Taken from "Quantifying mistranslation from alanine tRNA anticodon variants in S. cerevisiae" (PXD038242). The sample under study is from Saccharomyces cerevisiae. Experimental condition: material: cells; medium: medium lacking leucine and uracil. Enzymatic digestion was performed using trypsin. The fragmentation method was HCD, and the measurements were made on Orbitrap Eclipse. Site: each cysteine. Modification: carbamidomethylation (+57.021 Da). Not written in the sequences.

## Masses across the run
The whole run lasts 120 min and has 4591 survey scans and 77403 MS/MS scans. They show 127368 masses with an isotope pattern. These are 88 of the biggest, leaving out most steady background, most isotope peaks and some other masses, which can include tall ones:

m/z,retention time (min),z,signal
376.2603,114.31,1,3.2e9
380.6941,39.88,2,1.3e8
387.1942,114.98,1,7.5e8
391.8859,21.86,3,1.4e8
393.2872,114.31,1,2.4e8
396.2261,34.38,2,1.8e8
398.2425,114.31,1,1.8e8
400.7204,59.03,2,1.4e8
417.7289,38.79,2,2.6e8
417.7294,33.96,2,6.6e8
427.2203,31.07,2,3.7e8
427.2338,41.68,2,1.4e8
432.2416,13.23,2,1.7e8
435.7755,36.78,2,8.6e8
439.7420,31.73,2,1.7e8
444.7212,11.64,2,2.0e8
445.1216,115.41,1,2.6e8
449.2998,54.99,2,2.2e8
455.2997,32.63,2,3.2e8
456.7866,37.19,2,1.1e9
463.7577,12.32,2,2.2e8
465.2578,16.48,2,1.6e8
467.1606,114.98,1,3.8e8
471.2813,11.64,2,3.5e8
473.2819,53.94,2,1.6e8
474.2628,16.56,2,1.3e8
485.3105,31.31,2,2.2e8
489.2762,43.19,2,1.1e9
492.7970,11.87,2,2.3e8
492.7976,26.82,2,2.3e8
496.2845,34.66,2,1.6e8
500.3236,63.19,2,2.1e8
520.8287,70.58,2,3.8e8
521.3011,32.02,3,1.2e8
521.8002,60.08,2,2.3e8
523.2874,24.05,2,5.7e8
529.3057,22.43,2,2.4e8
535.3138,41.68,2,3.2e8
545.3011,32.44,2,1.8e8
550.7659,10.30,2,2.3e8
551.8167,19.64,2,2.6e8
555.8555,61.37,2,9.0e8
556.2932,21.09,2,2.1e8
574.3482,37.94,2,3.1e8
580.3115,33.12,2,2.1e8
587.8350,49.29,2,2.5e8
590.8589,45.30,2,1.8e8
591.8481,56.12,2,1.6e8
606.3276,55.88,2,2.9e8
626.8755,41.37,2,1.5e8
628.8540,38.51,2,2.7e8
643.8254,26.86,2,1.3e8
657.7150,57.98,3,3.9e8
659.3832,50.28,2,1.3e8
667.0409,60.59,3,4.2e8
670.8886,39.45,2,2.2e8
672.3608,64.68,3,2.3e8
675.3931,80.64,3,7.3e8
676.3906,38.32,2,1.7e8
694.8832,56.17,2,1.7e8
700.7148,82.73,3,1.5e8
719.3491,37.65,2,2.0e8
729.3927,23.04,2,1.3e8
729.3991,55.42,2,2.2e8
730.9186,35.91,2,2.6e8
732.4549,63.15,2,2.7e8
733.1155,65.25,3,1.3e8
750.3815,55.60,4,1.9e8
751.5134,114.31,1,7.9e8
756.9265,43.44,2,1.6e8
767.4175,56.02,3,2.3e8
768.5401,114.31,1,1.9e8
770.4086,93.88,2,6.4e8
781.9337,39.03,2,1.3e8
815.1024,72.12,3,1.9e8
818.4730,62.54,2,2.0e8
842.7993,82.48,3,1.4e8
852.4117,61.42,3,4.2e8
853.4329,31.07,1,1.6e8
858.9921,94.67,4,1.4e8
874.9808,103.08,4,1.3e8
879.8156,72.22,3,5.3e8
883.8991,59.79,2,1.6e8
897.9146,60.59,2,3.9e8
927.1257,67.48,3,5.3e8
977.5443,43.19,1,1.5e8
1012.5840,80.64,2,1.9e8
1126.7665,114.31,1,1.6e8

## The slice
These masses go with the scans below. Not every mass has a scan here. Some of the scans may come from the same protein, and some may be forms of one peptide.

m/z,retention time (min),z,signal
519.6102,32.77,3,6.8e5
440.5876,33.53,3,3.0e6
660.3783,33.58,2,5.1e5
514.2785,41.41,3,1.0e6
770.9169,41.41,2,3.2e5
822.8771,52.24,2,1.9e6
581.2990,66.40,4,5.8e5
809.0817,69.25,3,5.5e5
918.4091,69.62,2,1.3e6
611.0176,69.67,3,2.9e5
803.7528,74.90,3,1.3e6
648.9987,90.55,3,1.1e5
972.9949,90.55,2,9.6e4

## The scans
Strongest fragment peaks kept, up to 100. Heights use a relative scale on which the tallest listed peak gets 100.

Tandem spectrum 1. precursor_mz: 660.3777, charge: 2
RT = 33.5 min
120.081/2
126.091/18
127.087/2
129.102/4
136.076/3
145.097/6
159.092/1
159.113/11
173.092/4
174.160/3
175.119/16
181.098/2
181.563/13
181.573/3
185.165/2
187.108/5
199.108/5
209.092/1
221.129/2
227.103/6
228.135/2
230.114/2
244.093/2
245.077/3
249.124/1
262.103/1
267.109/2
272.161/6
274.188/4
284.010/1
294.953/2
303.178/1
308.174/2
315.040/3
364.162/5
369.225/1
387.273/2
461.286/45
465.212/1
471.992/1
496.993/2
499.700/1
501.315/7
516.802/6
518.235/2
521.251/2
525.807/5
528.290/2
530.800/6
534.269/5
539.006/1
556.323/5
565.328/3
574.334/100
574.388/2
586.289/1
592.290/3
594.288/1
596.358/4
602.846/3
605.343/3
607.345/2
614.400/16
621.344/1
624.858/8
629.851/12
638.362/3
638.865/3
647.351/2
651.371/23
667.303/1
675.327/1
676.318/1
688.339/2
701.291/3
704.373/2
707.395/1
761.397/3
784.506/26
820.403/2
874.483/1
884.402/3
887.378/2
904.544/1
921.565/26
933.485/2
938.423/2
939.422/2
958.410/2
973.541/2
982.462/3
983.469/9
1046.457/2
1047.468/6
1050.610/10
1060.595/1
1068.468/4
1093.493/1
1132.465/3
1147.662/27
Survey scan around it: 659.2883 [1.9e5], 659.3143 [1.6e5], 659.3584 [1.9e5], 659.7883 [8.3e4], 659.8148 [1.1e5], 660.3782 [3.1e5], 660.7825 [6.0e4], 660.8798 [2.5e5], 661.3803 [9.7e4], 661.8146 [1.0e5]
Rank 1: ATPEHK[Acetyl]LNIVR
Chance of being right: 99%
Assigned peaks:
* 126.09 = immonium K(ac)-NH3
* 145.10 = a2
* 173.09 = b2
* 175.12 = y1
* 181.10 = TP-H2O internal
* 199.11 = TP internal
* 209.09 = PE-H2O internal
* 227.10 = PE internal
* 228.14 = LN internal
* 267.11 = EH internal
* 274.19 = y2
* 308.17 = HK[Acetyl] internal
* 364.16 = PEH internal
* 387.27 = y3
* 461.29 = y7^2+
* 465.21 = TPEH internal
* 501.32 = y4
* 516.80 = y8-H2O^2+
* 518.24 = b5-H2O
* 525.81 = y8^2+
* 534.27 = PEHK[Acetyl] internal
* 565.33 = y9-H2O^2+
* 574.33 = y9^2+
* 614.40 = y5
* 624.86 = y10^2+
* 647.35 = PEHK[Acetyl]L internal
* 651.37 = p-H2O^2+
* 688.34 = b6-H2O
* 761.40 = PEHK[Acetyl]LN internal
* 784.51 = y6
* 904.54 = y7-NH3
* 921.57 = y7
* 933.49 = b8
* 1050.61 = y8
* 1147.66 = y9

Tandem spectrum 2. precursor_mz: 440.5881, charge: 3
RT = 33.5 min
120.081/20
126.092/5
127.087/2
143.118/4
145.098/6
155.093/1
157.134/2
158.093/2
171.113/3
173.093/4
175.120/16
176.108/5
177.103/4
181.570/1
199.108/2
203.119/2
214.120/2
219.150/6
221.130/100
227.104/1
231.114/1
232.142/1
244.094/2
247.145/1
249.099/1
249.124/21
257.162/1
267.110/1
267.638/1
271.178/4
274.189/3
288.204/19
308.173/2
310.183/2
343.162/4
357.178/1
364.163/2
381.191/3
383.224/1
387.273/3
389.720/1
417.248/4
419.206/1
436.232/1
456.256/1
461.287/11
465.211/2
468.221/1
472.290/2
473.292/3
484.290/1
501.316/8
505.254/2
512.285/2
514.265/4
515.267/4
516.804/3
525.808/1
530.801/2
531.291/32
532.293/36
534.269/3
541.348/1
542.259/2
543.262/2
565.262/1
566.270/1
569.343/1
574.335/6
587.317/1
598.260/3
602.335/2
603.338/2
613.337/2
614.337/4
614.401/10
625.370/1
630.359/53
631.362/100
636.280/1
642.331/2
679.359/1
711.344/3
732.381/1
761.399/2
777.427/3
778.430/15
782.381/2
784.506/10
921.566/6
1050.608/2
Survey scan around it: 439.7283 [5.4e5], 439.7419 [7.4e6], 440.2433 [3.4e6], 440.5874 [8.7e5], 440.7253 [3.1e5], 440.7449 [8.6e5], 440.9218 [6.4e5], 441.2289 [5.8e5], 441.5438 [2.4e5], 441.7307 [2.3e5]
Same neutral mass as scan 1, at another charge and at about the same time. The peaks in common include that scan's y4, y5, y6, y7, y7^2+, y8, y8^2+ and y9^2+.
Rank 1: ATPEHK[Acetyl]LNIVR
Chance of being right: 99%
Assigned peaks:
* 126.09 = immonium K(ac)-NH3
* 143.12 = immonium K(ac)
* 145.10 = a2
* 158.09 = y1-NH3
* 173.09 = b2
* 175.12 = y1
* 257.16 = y2-NH3
* 274.19 = y2
* 383.22 = y9^3+
* 387.27 = y3
* 461.29 = y7^2+
* 484.29 = y4-NH3
* 501.32 = y4
* 516.80 = y8-H2O^2+
* 525.81 = y8^2+
* 574.34 = y9^2+
* 614.40 = y5
* 784.51 = y6
* 921.57 = y7
* 1050.61 = y8
Probable co-eluting peptide: TFVNEIR/2 at m/z 439.74, with b2 249.12, y2 288.20, y3 417.25, y4 531.29, y5 630.36, y6 777.43

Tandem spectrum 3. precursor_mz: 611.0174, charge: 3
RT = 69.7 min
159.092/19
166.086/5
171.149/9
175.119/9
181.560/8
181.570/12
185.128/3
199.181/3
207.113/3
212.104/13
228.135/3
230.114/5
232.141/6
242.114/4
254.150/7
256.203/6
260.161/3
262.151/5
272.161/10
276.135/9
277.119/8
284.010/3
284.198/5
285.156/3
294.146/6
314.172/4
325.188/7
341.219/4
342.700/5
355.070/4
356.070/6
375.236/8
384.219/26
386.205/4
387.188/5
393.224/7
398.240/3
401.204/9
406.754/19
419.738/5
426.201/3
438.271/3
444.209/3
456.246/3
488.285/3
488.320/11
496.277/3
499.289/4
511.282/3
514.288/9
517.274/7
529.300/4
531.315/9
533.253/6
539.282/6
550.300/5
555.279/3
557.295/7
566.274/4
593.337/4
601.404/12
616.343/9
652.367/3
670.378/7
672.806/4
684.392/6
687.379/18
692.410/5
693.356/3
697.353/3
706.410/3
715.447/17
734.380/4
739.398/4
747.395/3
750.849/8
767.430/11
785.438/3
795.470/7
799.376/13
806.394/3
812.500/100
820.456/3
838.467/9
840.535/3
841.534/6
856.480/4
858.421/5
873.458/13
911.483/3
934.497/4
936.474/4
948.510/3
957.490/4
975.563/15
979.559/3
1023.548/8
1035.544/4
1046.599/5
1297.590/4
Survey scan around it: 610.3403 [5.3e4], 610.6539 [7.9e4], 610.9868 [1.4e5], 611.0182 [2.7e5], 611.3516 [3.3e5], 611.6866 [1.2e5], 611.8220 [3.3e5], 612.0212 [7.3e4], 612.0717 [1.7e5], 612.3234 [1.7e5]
Rank 1: TK[Acetyl]ELK[Acetyl]TAYPNLLISR
Chance of being right: 80%
Also possible: none of these (20%)
Assigned peaks:
* 175.12 = y1
* 212.10 = PN internal
* 228.14 = NL internal
* 254.15 = b2-H2O
* 256.20 = LK[Acetyl]-CO internal
* 262.15 = y2
* 272.16 = b2
* 284.20 = LK[Acetyl] internal
* 325.19 = PNL internal
* 341.22 = NLL internal
* 342.70 = b5^2+
* 375.24 = y3
* 384.22 = b6-H2O^2+
* 393.22 = b6^2+
* 398.24 = y7-NH3^2+
* 401.20 = b3
* 406.75 = y7^2+
* 419.74 = b7-H2O^2+
* 438.27 = PNLL internal
* 488.29 = y8^2+
* 488.32 = y4
* 496.28 = b4-H2O
* 514.29 = b4
* 601.40 = y5
* 684.39 = b5
* 715.45 = y6
* 767.43 = b6-H2O
* 785.44 = b6
* 795.47 = y7-NH3
* 812.50 = y7
* 820.46 = b14-NH3^2+
* 838.47 = b7-H2O
* 856.48 = b7
* 975.56 = y8
* 1046.60 = y9

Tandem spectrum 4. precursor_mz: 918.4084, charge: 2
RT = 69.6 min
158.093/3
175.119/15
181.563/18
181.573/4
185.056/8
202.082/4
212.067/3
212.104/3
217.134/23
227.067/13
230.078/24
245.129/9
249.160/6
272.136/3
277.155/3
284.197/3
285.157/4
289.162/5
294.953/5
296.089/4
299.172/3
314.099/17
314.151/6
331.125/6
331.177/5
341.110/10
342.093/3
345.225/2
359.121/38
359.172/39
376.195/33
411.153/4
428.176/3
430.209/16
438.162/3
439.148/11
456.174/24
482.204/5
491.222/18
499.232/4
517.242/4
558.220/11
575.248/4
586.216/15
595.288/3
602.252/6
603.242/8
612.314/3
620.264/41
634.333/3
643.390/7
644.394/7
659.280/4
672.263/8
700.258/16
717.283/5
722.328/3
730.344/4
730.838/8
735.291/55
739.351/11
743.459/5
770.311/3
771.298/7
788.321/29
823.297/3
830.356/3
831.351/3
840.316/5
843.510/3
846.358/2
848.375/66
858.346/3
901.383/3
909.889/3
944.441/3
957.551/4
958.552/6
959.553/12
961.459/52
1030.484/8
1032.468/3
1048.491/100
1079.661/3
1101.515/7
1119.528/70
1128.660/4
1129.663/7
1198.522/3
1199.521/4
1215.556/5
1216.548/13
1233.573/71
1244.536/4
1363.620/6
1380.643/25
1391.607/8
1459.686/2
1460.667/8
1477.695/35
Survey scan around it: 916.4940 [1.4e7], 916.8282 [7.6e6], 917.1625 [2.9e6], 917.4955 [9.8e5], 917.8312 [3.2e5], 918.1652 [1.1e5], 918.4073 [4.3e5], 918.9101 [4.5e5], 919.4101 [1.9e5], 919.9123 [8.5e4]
Rank 1: [Acetyl]-SDNPFNASLLDEDSNR
Chance of being right: 99%
Assigned peaks:
* 158.09 = y1-NH3
* 175.12 = y1
* 202.08 = SN internal
* 212.10 = NP internal
* 217.13 = PF-CO internal
* 227.07 = b2-H2O
* 230.08 = DN internal
* 245.13 = PF internal
* 272.14 = y2-NH3
* 289.16 = y2
* 331.13 = a3
* 341.11 = b3-H2O
* 342.09 = b3-NH3
* 359.12 = b3
* 359.17 = y3-NH3
* 376.20 = y3
* 428.18 = a4
* 430.21 = PFNA internal
* 438.16 = b4-H2O
* 439.15 = b4-NH3
* 456.17 = b4
* 491.22 = y4
* 517.24 = PFNAS internal
* 575.25 = a5
* 586.22 = b5-NH3
* 602.25 = y5-H2O
* 603.24 = b5
* 620.26 = y5
* 700.26 = b6-NH3
* 717.28 = b6
* 730.34 = y13-H2O^2+
* 730.84 = y13-NH3^2+
* 735.29 = y6
* 739.35 = y13^2+
* 770.31 = b7-H2O
* 771.30 = b7-NH3
* 788.32 = b7
* 831.35 = y7-NH3
* 848.38 = y7
* 909.89 = p-NH3^2+
* 944.44 = y8-NH3
* 961.46 = y8
* 1030.48 = y9-H2O
* 1048.49 = y9
* 1101.52 = b10
* 1119.53 = y10
* 1199.52 = b11-NH3
* 1215.56 = y11-H2O
* 1216.55 = b11
* 1233.57 = y11
* 1363.62 = y12-NH3
* 1380.64 = y12
* 1459.69 = y13-H2O
* 1460.67 = y13-NH3
* 1477.70 = y13

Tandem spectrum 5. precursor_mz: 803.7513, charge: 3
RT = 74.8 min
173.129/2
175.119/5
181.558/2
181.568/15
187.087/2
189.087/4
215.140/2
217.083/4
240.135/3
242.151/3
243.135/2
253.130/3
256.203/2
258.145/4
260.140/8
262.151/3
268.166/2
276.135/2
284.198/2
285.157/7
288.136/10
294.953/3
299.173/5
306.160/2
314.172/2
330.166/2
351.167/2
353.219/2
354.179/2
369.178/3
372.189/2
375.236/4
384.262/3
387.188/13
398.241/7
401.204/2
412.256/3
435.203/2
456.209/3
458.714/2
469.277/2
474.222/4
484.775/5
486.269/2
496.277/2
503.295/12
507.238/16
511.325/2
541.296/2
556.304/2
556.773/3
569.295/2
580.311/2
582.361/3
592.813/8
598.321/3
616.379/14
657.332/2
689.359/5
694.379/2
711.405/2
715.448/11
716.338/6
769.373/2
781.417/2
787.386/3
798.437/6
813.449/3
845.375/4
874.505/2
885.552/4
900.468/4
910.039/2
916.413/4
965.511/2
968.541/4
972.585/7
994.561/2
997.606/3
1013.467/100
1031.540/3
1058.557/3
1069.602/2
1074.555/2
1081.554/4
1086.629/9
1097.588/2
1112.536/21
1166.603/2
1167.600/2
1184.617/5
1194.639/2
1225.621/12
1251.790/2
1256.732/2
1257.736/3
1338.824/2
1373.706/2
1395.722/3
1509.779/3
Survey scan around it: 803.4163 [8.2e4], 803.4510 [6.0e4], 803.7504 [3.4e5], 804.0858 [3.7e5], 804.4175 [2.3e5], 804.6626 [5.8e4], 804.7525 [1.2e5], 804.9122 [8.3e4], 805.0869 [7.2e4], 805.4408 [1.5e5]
Rank 1: SEK[Acetyl]SLEALNK[Acetyl]LVPAECHLMR
Chance of being right: 90%
Assigned peaks:
* 175.12 = y1
* 189.09 = a2
* 215.14 = LE-CO internal
* 217.08 = b2
* 240.14 = K[Acetyl]S-H2O internal
* 243.14 = LE internal
* 256.20 = K[Acetyl]L-CO internal
* 258.15 = K[Acetyl]S internal
* 268.17 = VPA internal
* 284.20 = K[Acetyl]L internal
* 285.16 = NK[Acetyl] internal
* 299.17 = ALN internal
* 306.16 = y2
* 314.17 = LEA internal
* 330.17 = SLE internal
* 369.18 = b3-H2O
* 387.19 = b3
* 398.24 = LNK[Acetyl] internal
* 401.20 = SLEA internal
* 456.21 = b4-H2O
* 458.71 = y7^2+
* 469.28 = ALNK[Acetyl] internal
* 474.22 = b4
* 507.24 = y8^2+
* 511.33 = LNK[Acetyl]L internal
* 556.30 = y4
* 556.77 = y9^2+
* 569.30 = b5-H2O
* 592.81 = b10^2+
* 689.36 = y11-H2O^2+
* 769.37 = b7-H2O
* 787.39 = b7
* 845.38 = y6
* 900.47 = b8
* 916.41 = y7
* 1013.47 = y8
* 1112.54 = y9
* 1166.60 = b10-H2O
* 1167.60 = b10-NH3
* 1184.62 = b10
* 1225.62 = y10
* 1395.72 = y11
* 1509.78 = y12

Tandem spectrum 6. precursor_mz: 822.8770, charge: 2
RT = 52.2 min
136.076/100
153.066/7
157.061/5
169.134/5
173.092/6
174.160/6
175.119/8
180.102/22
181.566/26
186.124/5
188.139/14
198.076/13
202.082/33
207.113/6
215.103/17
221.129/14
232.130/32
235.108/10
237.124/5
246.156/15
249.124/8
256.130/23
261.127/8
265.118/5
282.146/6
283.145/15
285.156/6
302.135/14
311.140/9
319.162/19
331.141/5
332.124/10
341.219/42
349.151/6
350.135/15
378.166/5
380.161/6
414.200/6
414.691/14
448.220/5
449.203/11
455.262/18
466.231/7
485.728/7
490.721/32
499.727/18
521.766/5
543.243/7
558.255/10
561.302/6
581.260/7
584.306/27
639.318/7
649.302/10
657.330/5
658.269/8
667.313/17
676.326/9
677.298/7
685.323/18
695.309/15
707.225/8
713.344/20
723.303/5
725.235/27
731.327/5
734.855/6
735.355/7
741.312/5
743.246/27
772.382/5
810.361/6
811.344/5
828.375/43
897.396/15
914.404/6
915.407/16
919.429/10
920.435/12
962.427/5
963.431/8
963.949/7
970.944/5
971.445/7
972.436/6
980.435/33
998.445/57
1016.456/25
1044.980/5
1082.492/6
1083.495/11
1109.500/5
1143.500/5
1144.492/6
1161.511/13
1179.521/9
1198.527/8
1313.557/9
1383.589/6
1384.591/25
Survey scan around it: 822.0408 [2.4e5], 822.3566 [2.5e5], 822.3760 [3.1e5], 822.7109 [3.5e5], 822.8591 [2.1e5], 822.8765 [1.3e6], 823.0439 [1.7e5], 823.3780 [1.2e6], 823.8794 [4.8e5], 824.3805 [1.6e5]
Rank 1: K[Acetyl]K[Acetyl]NEEDSTYFSNV
Chance of being right: 70%
Also possible: [Acetyl]-KK[Acetyl]NEEDSTYFSNV (10%); none of these (20%)
Assigned peaks (best match):
* 136.08 = immonium Y
* 202.08 = SN internal
* 207.11 = FS-CO internal
* 215.10 = y2-NH3
* 232.13 = y2
* 235.11 = FS internal
* 237.12 = TY-CO internal
* 265.12 = TY internal
* 283.15 = YF-CO internal
* 285.16 = K[Acetyl]N internal
* 302.14 = y3-NH3
* 311.14 = YF internal
* 319.16 = y3
* 331.14 = FSN-H2O internal
* 341.22 = b2
* 349.15 = FSN internal
* 414.20 = K[Acetyl]NE internal
* 414.69 = b6^2+
* 448.22 = y4-H2O
* 449.20 = y4-NH3
* 455.26 = b3
* 466.23 = y4
* 499.73 = b8-H2O^2+
* 543.24 = K[Acetyl]NEE internal
* 581.26 = b9-H2O^2+
* 584.31 = b4
* 713.34 = b5
* 810.36 = b6-H2O
* 811.34 = b6-NH3
* 828.38 = b6
* 897.40 = b7-H2O
* 915.41 = b7
* 998.45 = b8-H2O
* 1016.46 = b8
* 1161.51 = b9-H2O
* 1179.52 = b9

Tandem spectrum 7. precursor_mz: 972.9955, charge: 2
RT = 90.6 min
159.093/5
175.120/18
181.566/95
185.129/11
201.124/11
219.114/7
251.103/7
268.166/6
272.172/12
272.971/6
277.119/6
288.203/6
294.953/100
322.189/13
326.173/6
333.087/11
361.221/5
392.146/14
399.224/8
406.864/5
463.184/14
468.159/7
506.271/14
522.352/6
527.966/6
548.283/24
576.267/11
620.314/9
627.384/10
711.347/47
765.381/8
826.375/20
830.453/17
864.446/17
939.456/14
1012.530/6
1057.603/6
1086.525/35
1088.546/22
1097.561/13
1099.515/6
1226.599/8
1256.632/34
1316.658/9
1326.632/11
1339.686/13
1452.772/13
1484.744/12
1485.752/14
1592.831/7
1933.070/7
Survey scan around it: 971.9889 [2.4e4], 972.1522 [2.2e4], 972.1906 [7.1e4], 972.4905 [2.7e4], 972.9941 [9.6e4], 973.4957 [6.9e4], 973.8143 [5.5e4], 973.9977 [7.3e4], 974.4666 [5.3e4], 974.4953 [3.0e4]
Rank 1: IAFEDIK[Acetyl]FIDYPEFR
Chance of being right: 99%
Assigned peaks:
* 175.12 = y1
* 185.13 = b2
* 322.19 = y2
* 392.15 = FED internal
* 399.22 = DIK[Acetyl] internal
* 463.18 = AFED internal
* 548.28 = y4
* 576.27 = b5
* 711.35 = y5
* 826.38 = y6
* 939.46 = y7
* 1086.53 = y8
* 1256.63 = y9
* 1484.74 = y11
* 1485.75 = y11 isotope

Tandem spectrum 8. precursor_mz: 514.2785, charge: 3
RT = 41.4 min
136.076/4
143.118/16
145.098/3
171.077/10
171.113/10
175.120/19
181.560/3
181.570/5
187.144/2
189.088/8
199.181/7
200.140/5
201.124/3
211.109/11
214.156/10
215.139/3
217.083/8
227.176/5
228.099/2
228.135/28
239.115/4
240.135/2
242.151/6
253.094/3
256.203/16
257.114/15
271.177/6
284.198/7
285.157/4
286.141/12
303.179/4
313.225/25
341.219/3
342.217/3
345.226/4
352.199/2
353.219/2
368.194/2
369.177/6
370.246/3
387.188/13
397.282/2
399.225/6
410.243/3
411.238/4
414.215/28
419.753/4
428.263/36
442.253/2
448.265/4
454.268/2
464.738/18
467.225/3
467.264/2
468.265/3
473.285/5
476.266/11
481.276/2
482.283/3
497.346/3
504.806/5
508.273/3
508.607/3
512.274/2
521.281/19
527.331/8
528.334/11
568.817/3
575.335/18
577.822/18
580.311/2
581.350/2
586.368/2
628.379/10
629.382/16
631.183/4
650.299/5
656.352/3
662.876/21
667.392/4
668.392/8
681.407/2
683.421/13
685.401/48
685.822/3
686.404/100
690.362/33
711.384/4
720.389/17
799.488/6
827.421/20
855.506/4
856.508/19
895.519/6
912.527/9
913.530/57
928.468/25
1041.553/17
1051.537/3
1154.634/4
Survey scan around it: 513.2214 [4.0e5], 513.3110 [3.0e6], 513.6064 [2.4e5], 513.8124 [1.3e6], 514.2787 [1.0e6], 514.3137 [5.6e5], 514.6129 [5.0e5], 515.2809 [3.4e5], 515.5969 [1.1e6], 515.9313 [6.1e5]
Rank 1: TDK[Acetyl]ILTHDVMK[Acetyl]R
Chance of being right: 90%
Assigned peaks:
* 143.12 = immonium K(ac)
* 175.12 = y1
* 189.09 = a2
* 217.08 = b2
* 345.23 = y2
* 352.20 = LTH internal
* 369.18 = b3-H2O
* 387.19 = b3
* 397.28 = K[Acetyl]IL internal
* 399.23 = DK[Acetyl]I internal
* 414.22 = y6^2+
* 442.25 = y10^3+
* 464.74 = y7^2+
* 467.23 = LTHD internal
* 476.27 = y3
* 508.27 = p-H2O^3+
* 508.61 = p-NH3^3+
* 512.27 = y8-H2O^2+
* 521.28 = y8^2+
* 568.82 = y9-H2O^2+
* 575.34 = y4
* 577.82 = y9^2+
* 662.88 = y10^2+
* 690.36 = y5
* 711.38 = y11-H2O^2+
* 720.39 = y11^2+
* 827.42 = y6
* 928.47 = y7
* 1041.55 = y8
* 1154.63 = y9

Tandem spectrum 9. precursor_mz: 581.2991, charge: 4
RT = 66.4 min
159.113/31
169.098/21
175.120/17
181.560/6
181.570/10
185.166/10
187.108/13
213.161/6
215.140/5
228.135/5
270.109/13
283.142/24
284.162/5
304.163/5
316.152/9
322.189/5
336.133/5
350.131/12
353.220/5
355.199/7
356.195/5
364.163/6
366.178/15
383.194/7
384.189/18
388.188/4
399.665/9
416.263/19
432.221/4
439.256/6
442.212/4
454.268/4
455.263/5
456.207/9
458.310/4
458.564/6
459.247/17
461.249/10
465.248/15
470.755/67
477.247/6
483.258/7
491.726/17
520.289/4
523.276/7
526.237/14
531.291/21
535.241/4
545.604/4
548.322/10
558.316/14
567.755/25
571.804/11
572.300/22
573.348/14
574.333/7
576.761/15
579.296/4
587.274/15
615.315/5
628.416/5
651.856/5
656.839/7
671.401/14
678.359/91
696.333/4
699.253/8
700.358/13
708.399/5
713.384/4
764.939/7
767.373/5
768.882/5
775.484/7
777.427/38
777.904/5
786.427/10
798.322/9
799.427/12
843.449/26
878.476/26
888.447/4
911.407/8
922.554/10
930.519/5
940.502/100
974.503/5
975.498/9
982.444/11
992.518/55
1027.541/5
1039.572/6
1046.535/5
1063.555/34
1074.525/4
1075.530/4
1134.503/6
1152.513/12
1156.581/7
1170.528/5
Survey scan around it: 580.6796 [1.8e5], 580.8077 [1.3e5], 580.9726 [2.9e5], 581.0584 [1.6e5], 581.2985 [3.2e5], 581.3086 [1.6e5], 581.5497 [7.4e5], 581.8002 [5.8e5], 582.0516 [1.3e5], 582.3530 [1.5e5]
Rank 1: CGQESHVLASTLVPGDLVHFR
Chance of being right: 99%
Assigned peaks:
* 175.12 = y1
* 270.11 = PGD internal
* 322.19 = y2
* 350.13 = b6^2+
* 383.19 = PGDL internal
* 399.67 = b7^2+
* 456.21 = b8^2+
* 459.25 = y3
* 465.25 = DLVH internal
* 470.76 = y8^2+
* 491.73 = b9^2+
* 520.29 = y9^2+
* 526.24 = b10-H2O^2+
* 535.24 = b10^2+
* 558.32 = y4
* 576.76 = b11-H2O^2+
* 671.40 = y5
* 699.25 = b6
* 768.88 = b15^2+
* 786.43 = y6
* 798.32 = b7
* 843.45 = y7
* 911.41 = b8
* 940.50 = y8
* 982.44 = b9
* 1039.57 = y9
* 1074.53 = b20^2+
* 1152.51 = b11-H2O
* 1170.53 = b11

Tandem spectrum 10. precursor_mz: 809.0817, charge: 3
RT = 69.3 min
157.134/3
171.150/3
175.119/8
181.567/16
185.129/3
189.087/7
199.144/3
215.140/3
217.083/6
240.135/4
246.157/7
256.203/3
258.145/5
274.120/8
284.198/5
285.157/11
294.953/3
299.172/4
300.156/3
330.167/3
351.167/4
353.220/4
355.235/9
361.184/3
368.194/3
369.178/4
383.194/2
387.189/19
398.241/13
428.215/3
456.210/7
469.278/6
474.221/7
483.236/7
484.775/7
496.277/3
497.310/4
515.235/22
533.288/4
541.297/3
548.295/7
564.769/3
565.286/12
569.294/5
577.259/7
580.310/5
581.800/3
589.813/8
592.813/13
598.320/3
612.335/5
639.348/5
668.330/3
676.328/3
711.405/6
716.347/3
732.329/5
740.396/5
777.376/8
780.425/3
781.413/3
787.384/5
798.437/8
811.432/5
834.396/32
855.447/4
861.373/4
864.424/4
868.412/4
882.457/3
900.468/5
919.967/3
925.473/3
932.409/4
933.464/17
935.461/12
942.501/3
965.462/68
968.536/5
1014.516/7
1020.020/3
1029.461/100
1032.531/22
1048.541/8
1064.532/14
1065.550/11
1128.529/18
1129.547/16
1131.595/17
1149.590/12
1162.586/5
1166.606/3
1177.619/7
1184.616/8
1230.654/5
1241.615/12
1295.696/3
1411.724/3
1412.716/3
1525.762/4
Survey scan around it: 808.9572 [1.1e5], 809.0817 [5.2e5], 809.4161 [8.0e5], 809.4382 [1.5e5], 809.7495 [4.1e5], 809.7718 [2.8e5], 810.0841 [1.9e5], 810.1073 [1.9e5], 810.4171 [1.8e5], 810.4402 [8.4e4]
Compared with scan 5, the neutral mass is about 15.99 Da heavier. Recurring here: scan 5's b2, b3, b4, b7, b8, b10, b10^2+ and y1. Moved by the same mass, divided by the ion's charge: that scan's y6 to 861.37, y7 to 932.41, y8 to 1029.46, y8^2+ to 515.24, y9 to 1128.53.
Rank 1: SEK[Acetyl]SLEALNK[Acetyl]LVPAECHLM[Oxidation]R
Chance of being right: 75%
Also possible: none of these (25%)
Assigned peaks:
* 175.12 = y1
* 189.09 = a2
* 217.08 = b2
* 299.17 = ALN internal
* 330.17 = SLE internal
* 369.18 = b3-H2O
* 387.19 = b3
* 398.24 = LNK[Acetyl] internal
* 428.22 = EALN internal
* 456.21 = b4-H2O
* 469.28 = ALNK[Acetyl] internal
* 474.22 = b4
* 483.24 = y8-CH4SO^2+
* 497.31 = NK[Acetyl]LV internal
* 515.24 = y8^2+
* 564.77 = y9^2+
* 569.29 = b5-H2O
* 592.81 = b10^2+
* 668.33 = y5-CH4SO
* 716.35 = b6
* 732.33 = y5
* 787.38 = b7
* 855.45 = y14^2+
* 861.37 = y6
* 868.41 = y7-CH4SO
* 882.46 = b8-H2O
* 900.47 = b8
* 919.97 = y15^2+
* 932.41 = y7
* 965.46 = y8-CH4SO
* 1014.52 = b9
* 1020.02 = y17^2+
* 1029.46 = y8
* 1064.53 = y9-CH4SO
* 1128.53 = y9
* 1166.61 = b10-H2O
* 1177.62 = y10-CH4SO
* 1184.62 = b10
* 1241.62 = y10
* 1411.72 = y11
* 1412.72 = y11 isotope
* 1525.76 = y12

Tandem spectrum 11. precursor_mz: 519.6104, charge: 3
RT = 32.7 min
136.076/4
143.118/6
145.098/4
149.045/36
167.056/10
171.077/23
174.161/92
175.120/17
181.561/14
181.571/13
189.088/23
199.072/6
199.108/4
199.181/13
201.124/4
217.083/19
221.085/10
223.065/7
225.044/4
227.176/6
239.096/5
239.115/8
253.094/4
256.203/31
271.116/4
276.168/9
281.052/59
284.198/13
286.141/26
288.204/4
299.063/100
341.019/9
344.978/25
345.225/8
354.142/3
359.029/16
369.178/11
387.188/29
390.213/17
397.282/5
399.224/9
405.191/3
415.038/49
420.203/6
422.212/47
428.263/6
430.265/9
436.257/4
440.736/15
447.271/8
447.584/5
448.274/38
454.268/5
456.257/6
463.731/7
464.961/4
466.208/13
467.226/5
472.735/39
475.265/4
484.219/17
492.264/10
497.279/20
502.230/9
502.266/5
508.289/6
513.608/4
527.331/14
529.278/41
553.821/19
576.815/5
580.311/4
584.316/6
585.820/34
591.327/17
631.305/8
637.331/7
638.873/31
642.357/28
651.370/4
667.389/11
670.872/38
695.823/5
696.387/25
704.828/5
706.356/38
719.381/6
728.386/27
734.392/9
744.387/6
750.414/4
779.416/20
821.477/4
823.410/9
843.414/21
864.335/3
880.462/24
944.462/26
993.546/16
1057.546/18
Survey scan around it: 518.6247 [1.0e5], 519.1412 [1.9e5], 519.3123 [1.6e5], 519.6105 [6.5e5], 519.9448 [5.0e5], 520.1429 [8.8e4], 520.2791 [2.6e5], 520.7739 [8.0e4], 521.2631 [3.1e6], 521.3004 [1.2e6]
Relative to scan 8, this peptide measures about 16.00 Da heavier. Recurring here: scan 8's b2, b3, y1 and y2. Moved by the same mass, divided by the ion's charge: that scan's y3 to 492.26, y4 to 591.33, y5 to 706.36, y6 to 843.41, y6^2+ to 422.21.
Rank 1: TDK[Acetyl]ILTHDVM[Oxidation]K[Acetyl]R
Chance of being right: 90%
Assigned peaks:
* 143.12 = immonium K(ac)
* 175.12 = y1
* 189.09 = a2
* 199.07 = b2-H2O
* 217.08 = b2
* 345.23 = y2
* 354.14 = THD internal
* 369.18 = b3-H2O
* 387.19 = b3
* 390.21 = y6-CH4SO^2+
* 397.28 = K[Acetyl]IL internal
* 399.22 = DK[Acetyl]I internal
* 422.21 = y6^2+
* 428.26 = y3-CH4SO
* 440.74 = y7-CH4SO^2+
* 447.58 = y10^3+
* 463.73 = y7-H2O^2+
* 467.23 = LTHD internal
* 472.74 = y7^2+
* 492.26 = y3
* 497.28 = y8-CH4SO^2+
* 513.61 = p-H2O^3+
* 527.33 = y4-CH4SO
* 529.28 = y8^2+
* 553.82 = y9-CH4SO^2+
* 576.82 = y9-H2O^2+
* 585.82 = y9^2+
* 591.33 = y4
* 638.87 = y10-CH4SO^2+
* 642.36 = y5-CH4SO
* 670.87 = y10^2+
* 696.39 = b6-H2O
* 706.36 = y5
* 719.38 = y11-H2O^2+
* 728.39 = y11^2+
* 779.42 = y6-CH4SO
* 843.41 = y6
* 880.46 = y7-CH4SO
* 944.46 = y7
* 993.55 = y8-CH4SO
* 1057.55 = y8

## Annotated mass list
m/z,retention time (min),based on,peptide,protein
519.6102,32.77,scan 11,TDK[Acetyl]ILTHDVM[Oxidation]K[Acetyl]R,PMR1
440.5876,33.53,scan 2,ATPEHK[Acetyl]LNIVR,PMR1
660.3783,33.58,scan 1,ATPEHK[Acetyl]LNIVR,PMR1
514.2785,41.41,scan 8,TDK[Acetyl]ILTHDVMK[Acetyl]R,PMR1
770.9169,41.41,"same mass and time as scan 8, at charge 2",TDK[Acetyl]ILTHDVMK[Acetyl]R,PMR1
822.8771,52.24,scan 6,K[Acetyl]K[Acetyl]NEEDSTYFSNV (uncertain),"PMR1, if the peptide is right"
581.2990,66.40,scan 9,CGQESHVLASTLVPGDLVHFR,PMR1
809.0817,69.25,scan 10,SEK[Acetyl]SLEALNK[Acetyl]LVPAECHLM[Oxidation]R (uncertain),"PMR1, if the peptide is right"
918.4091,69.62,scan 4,[Acetyl]-SDNPFNASLLDEDSNR,PMR1
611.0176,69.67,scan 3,TK[Acetyl]ELK[Acetyl]TAYPNLLISR (uncertain),"SFM1, if the peptide is right"
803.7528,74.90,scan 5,SEK[Acetyl]SLEALNK[Acetyl]LVPAECHLMR,PMR1
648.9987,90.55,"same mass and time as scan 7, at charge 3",IAFEDIK[Acetyl]FIDYPEFR,SFM1
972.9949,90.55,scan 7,IAFEDIK[Acetyl]FIDYPEFR,SFM1

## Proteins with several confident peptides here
- Scans 1, 2, 4, 5, 8, 9 and 11: 5 peptides of Calcium-transporting ATPase 1 (PMR1, P13586). These scans cover residues 2-17, 138-178, 656-666 and 803-814 of its 950 residues. Scans 6 and 10 may belong here too.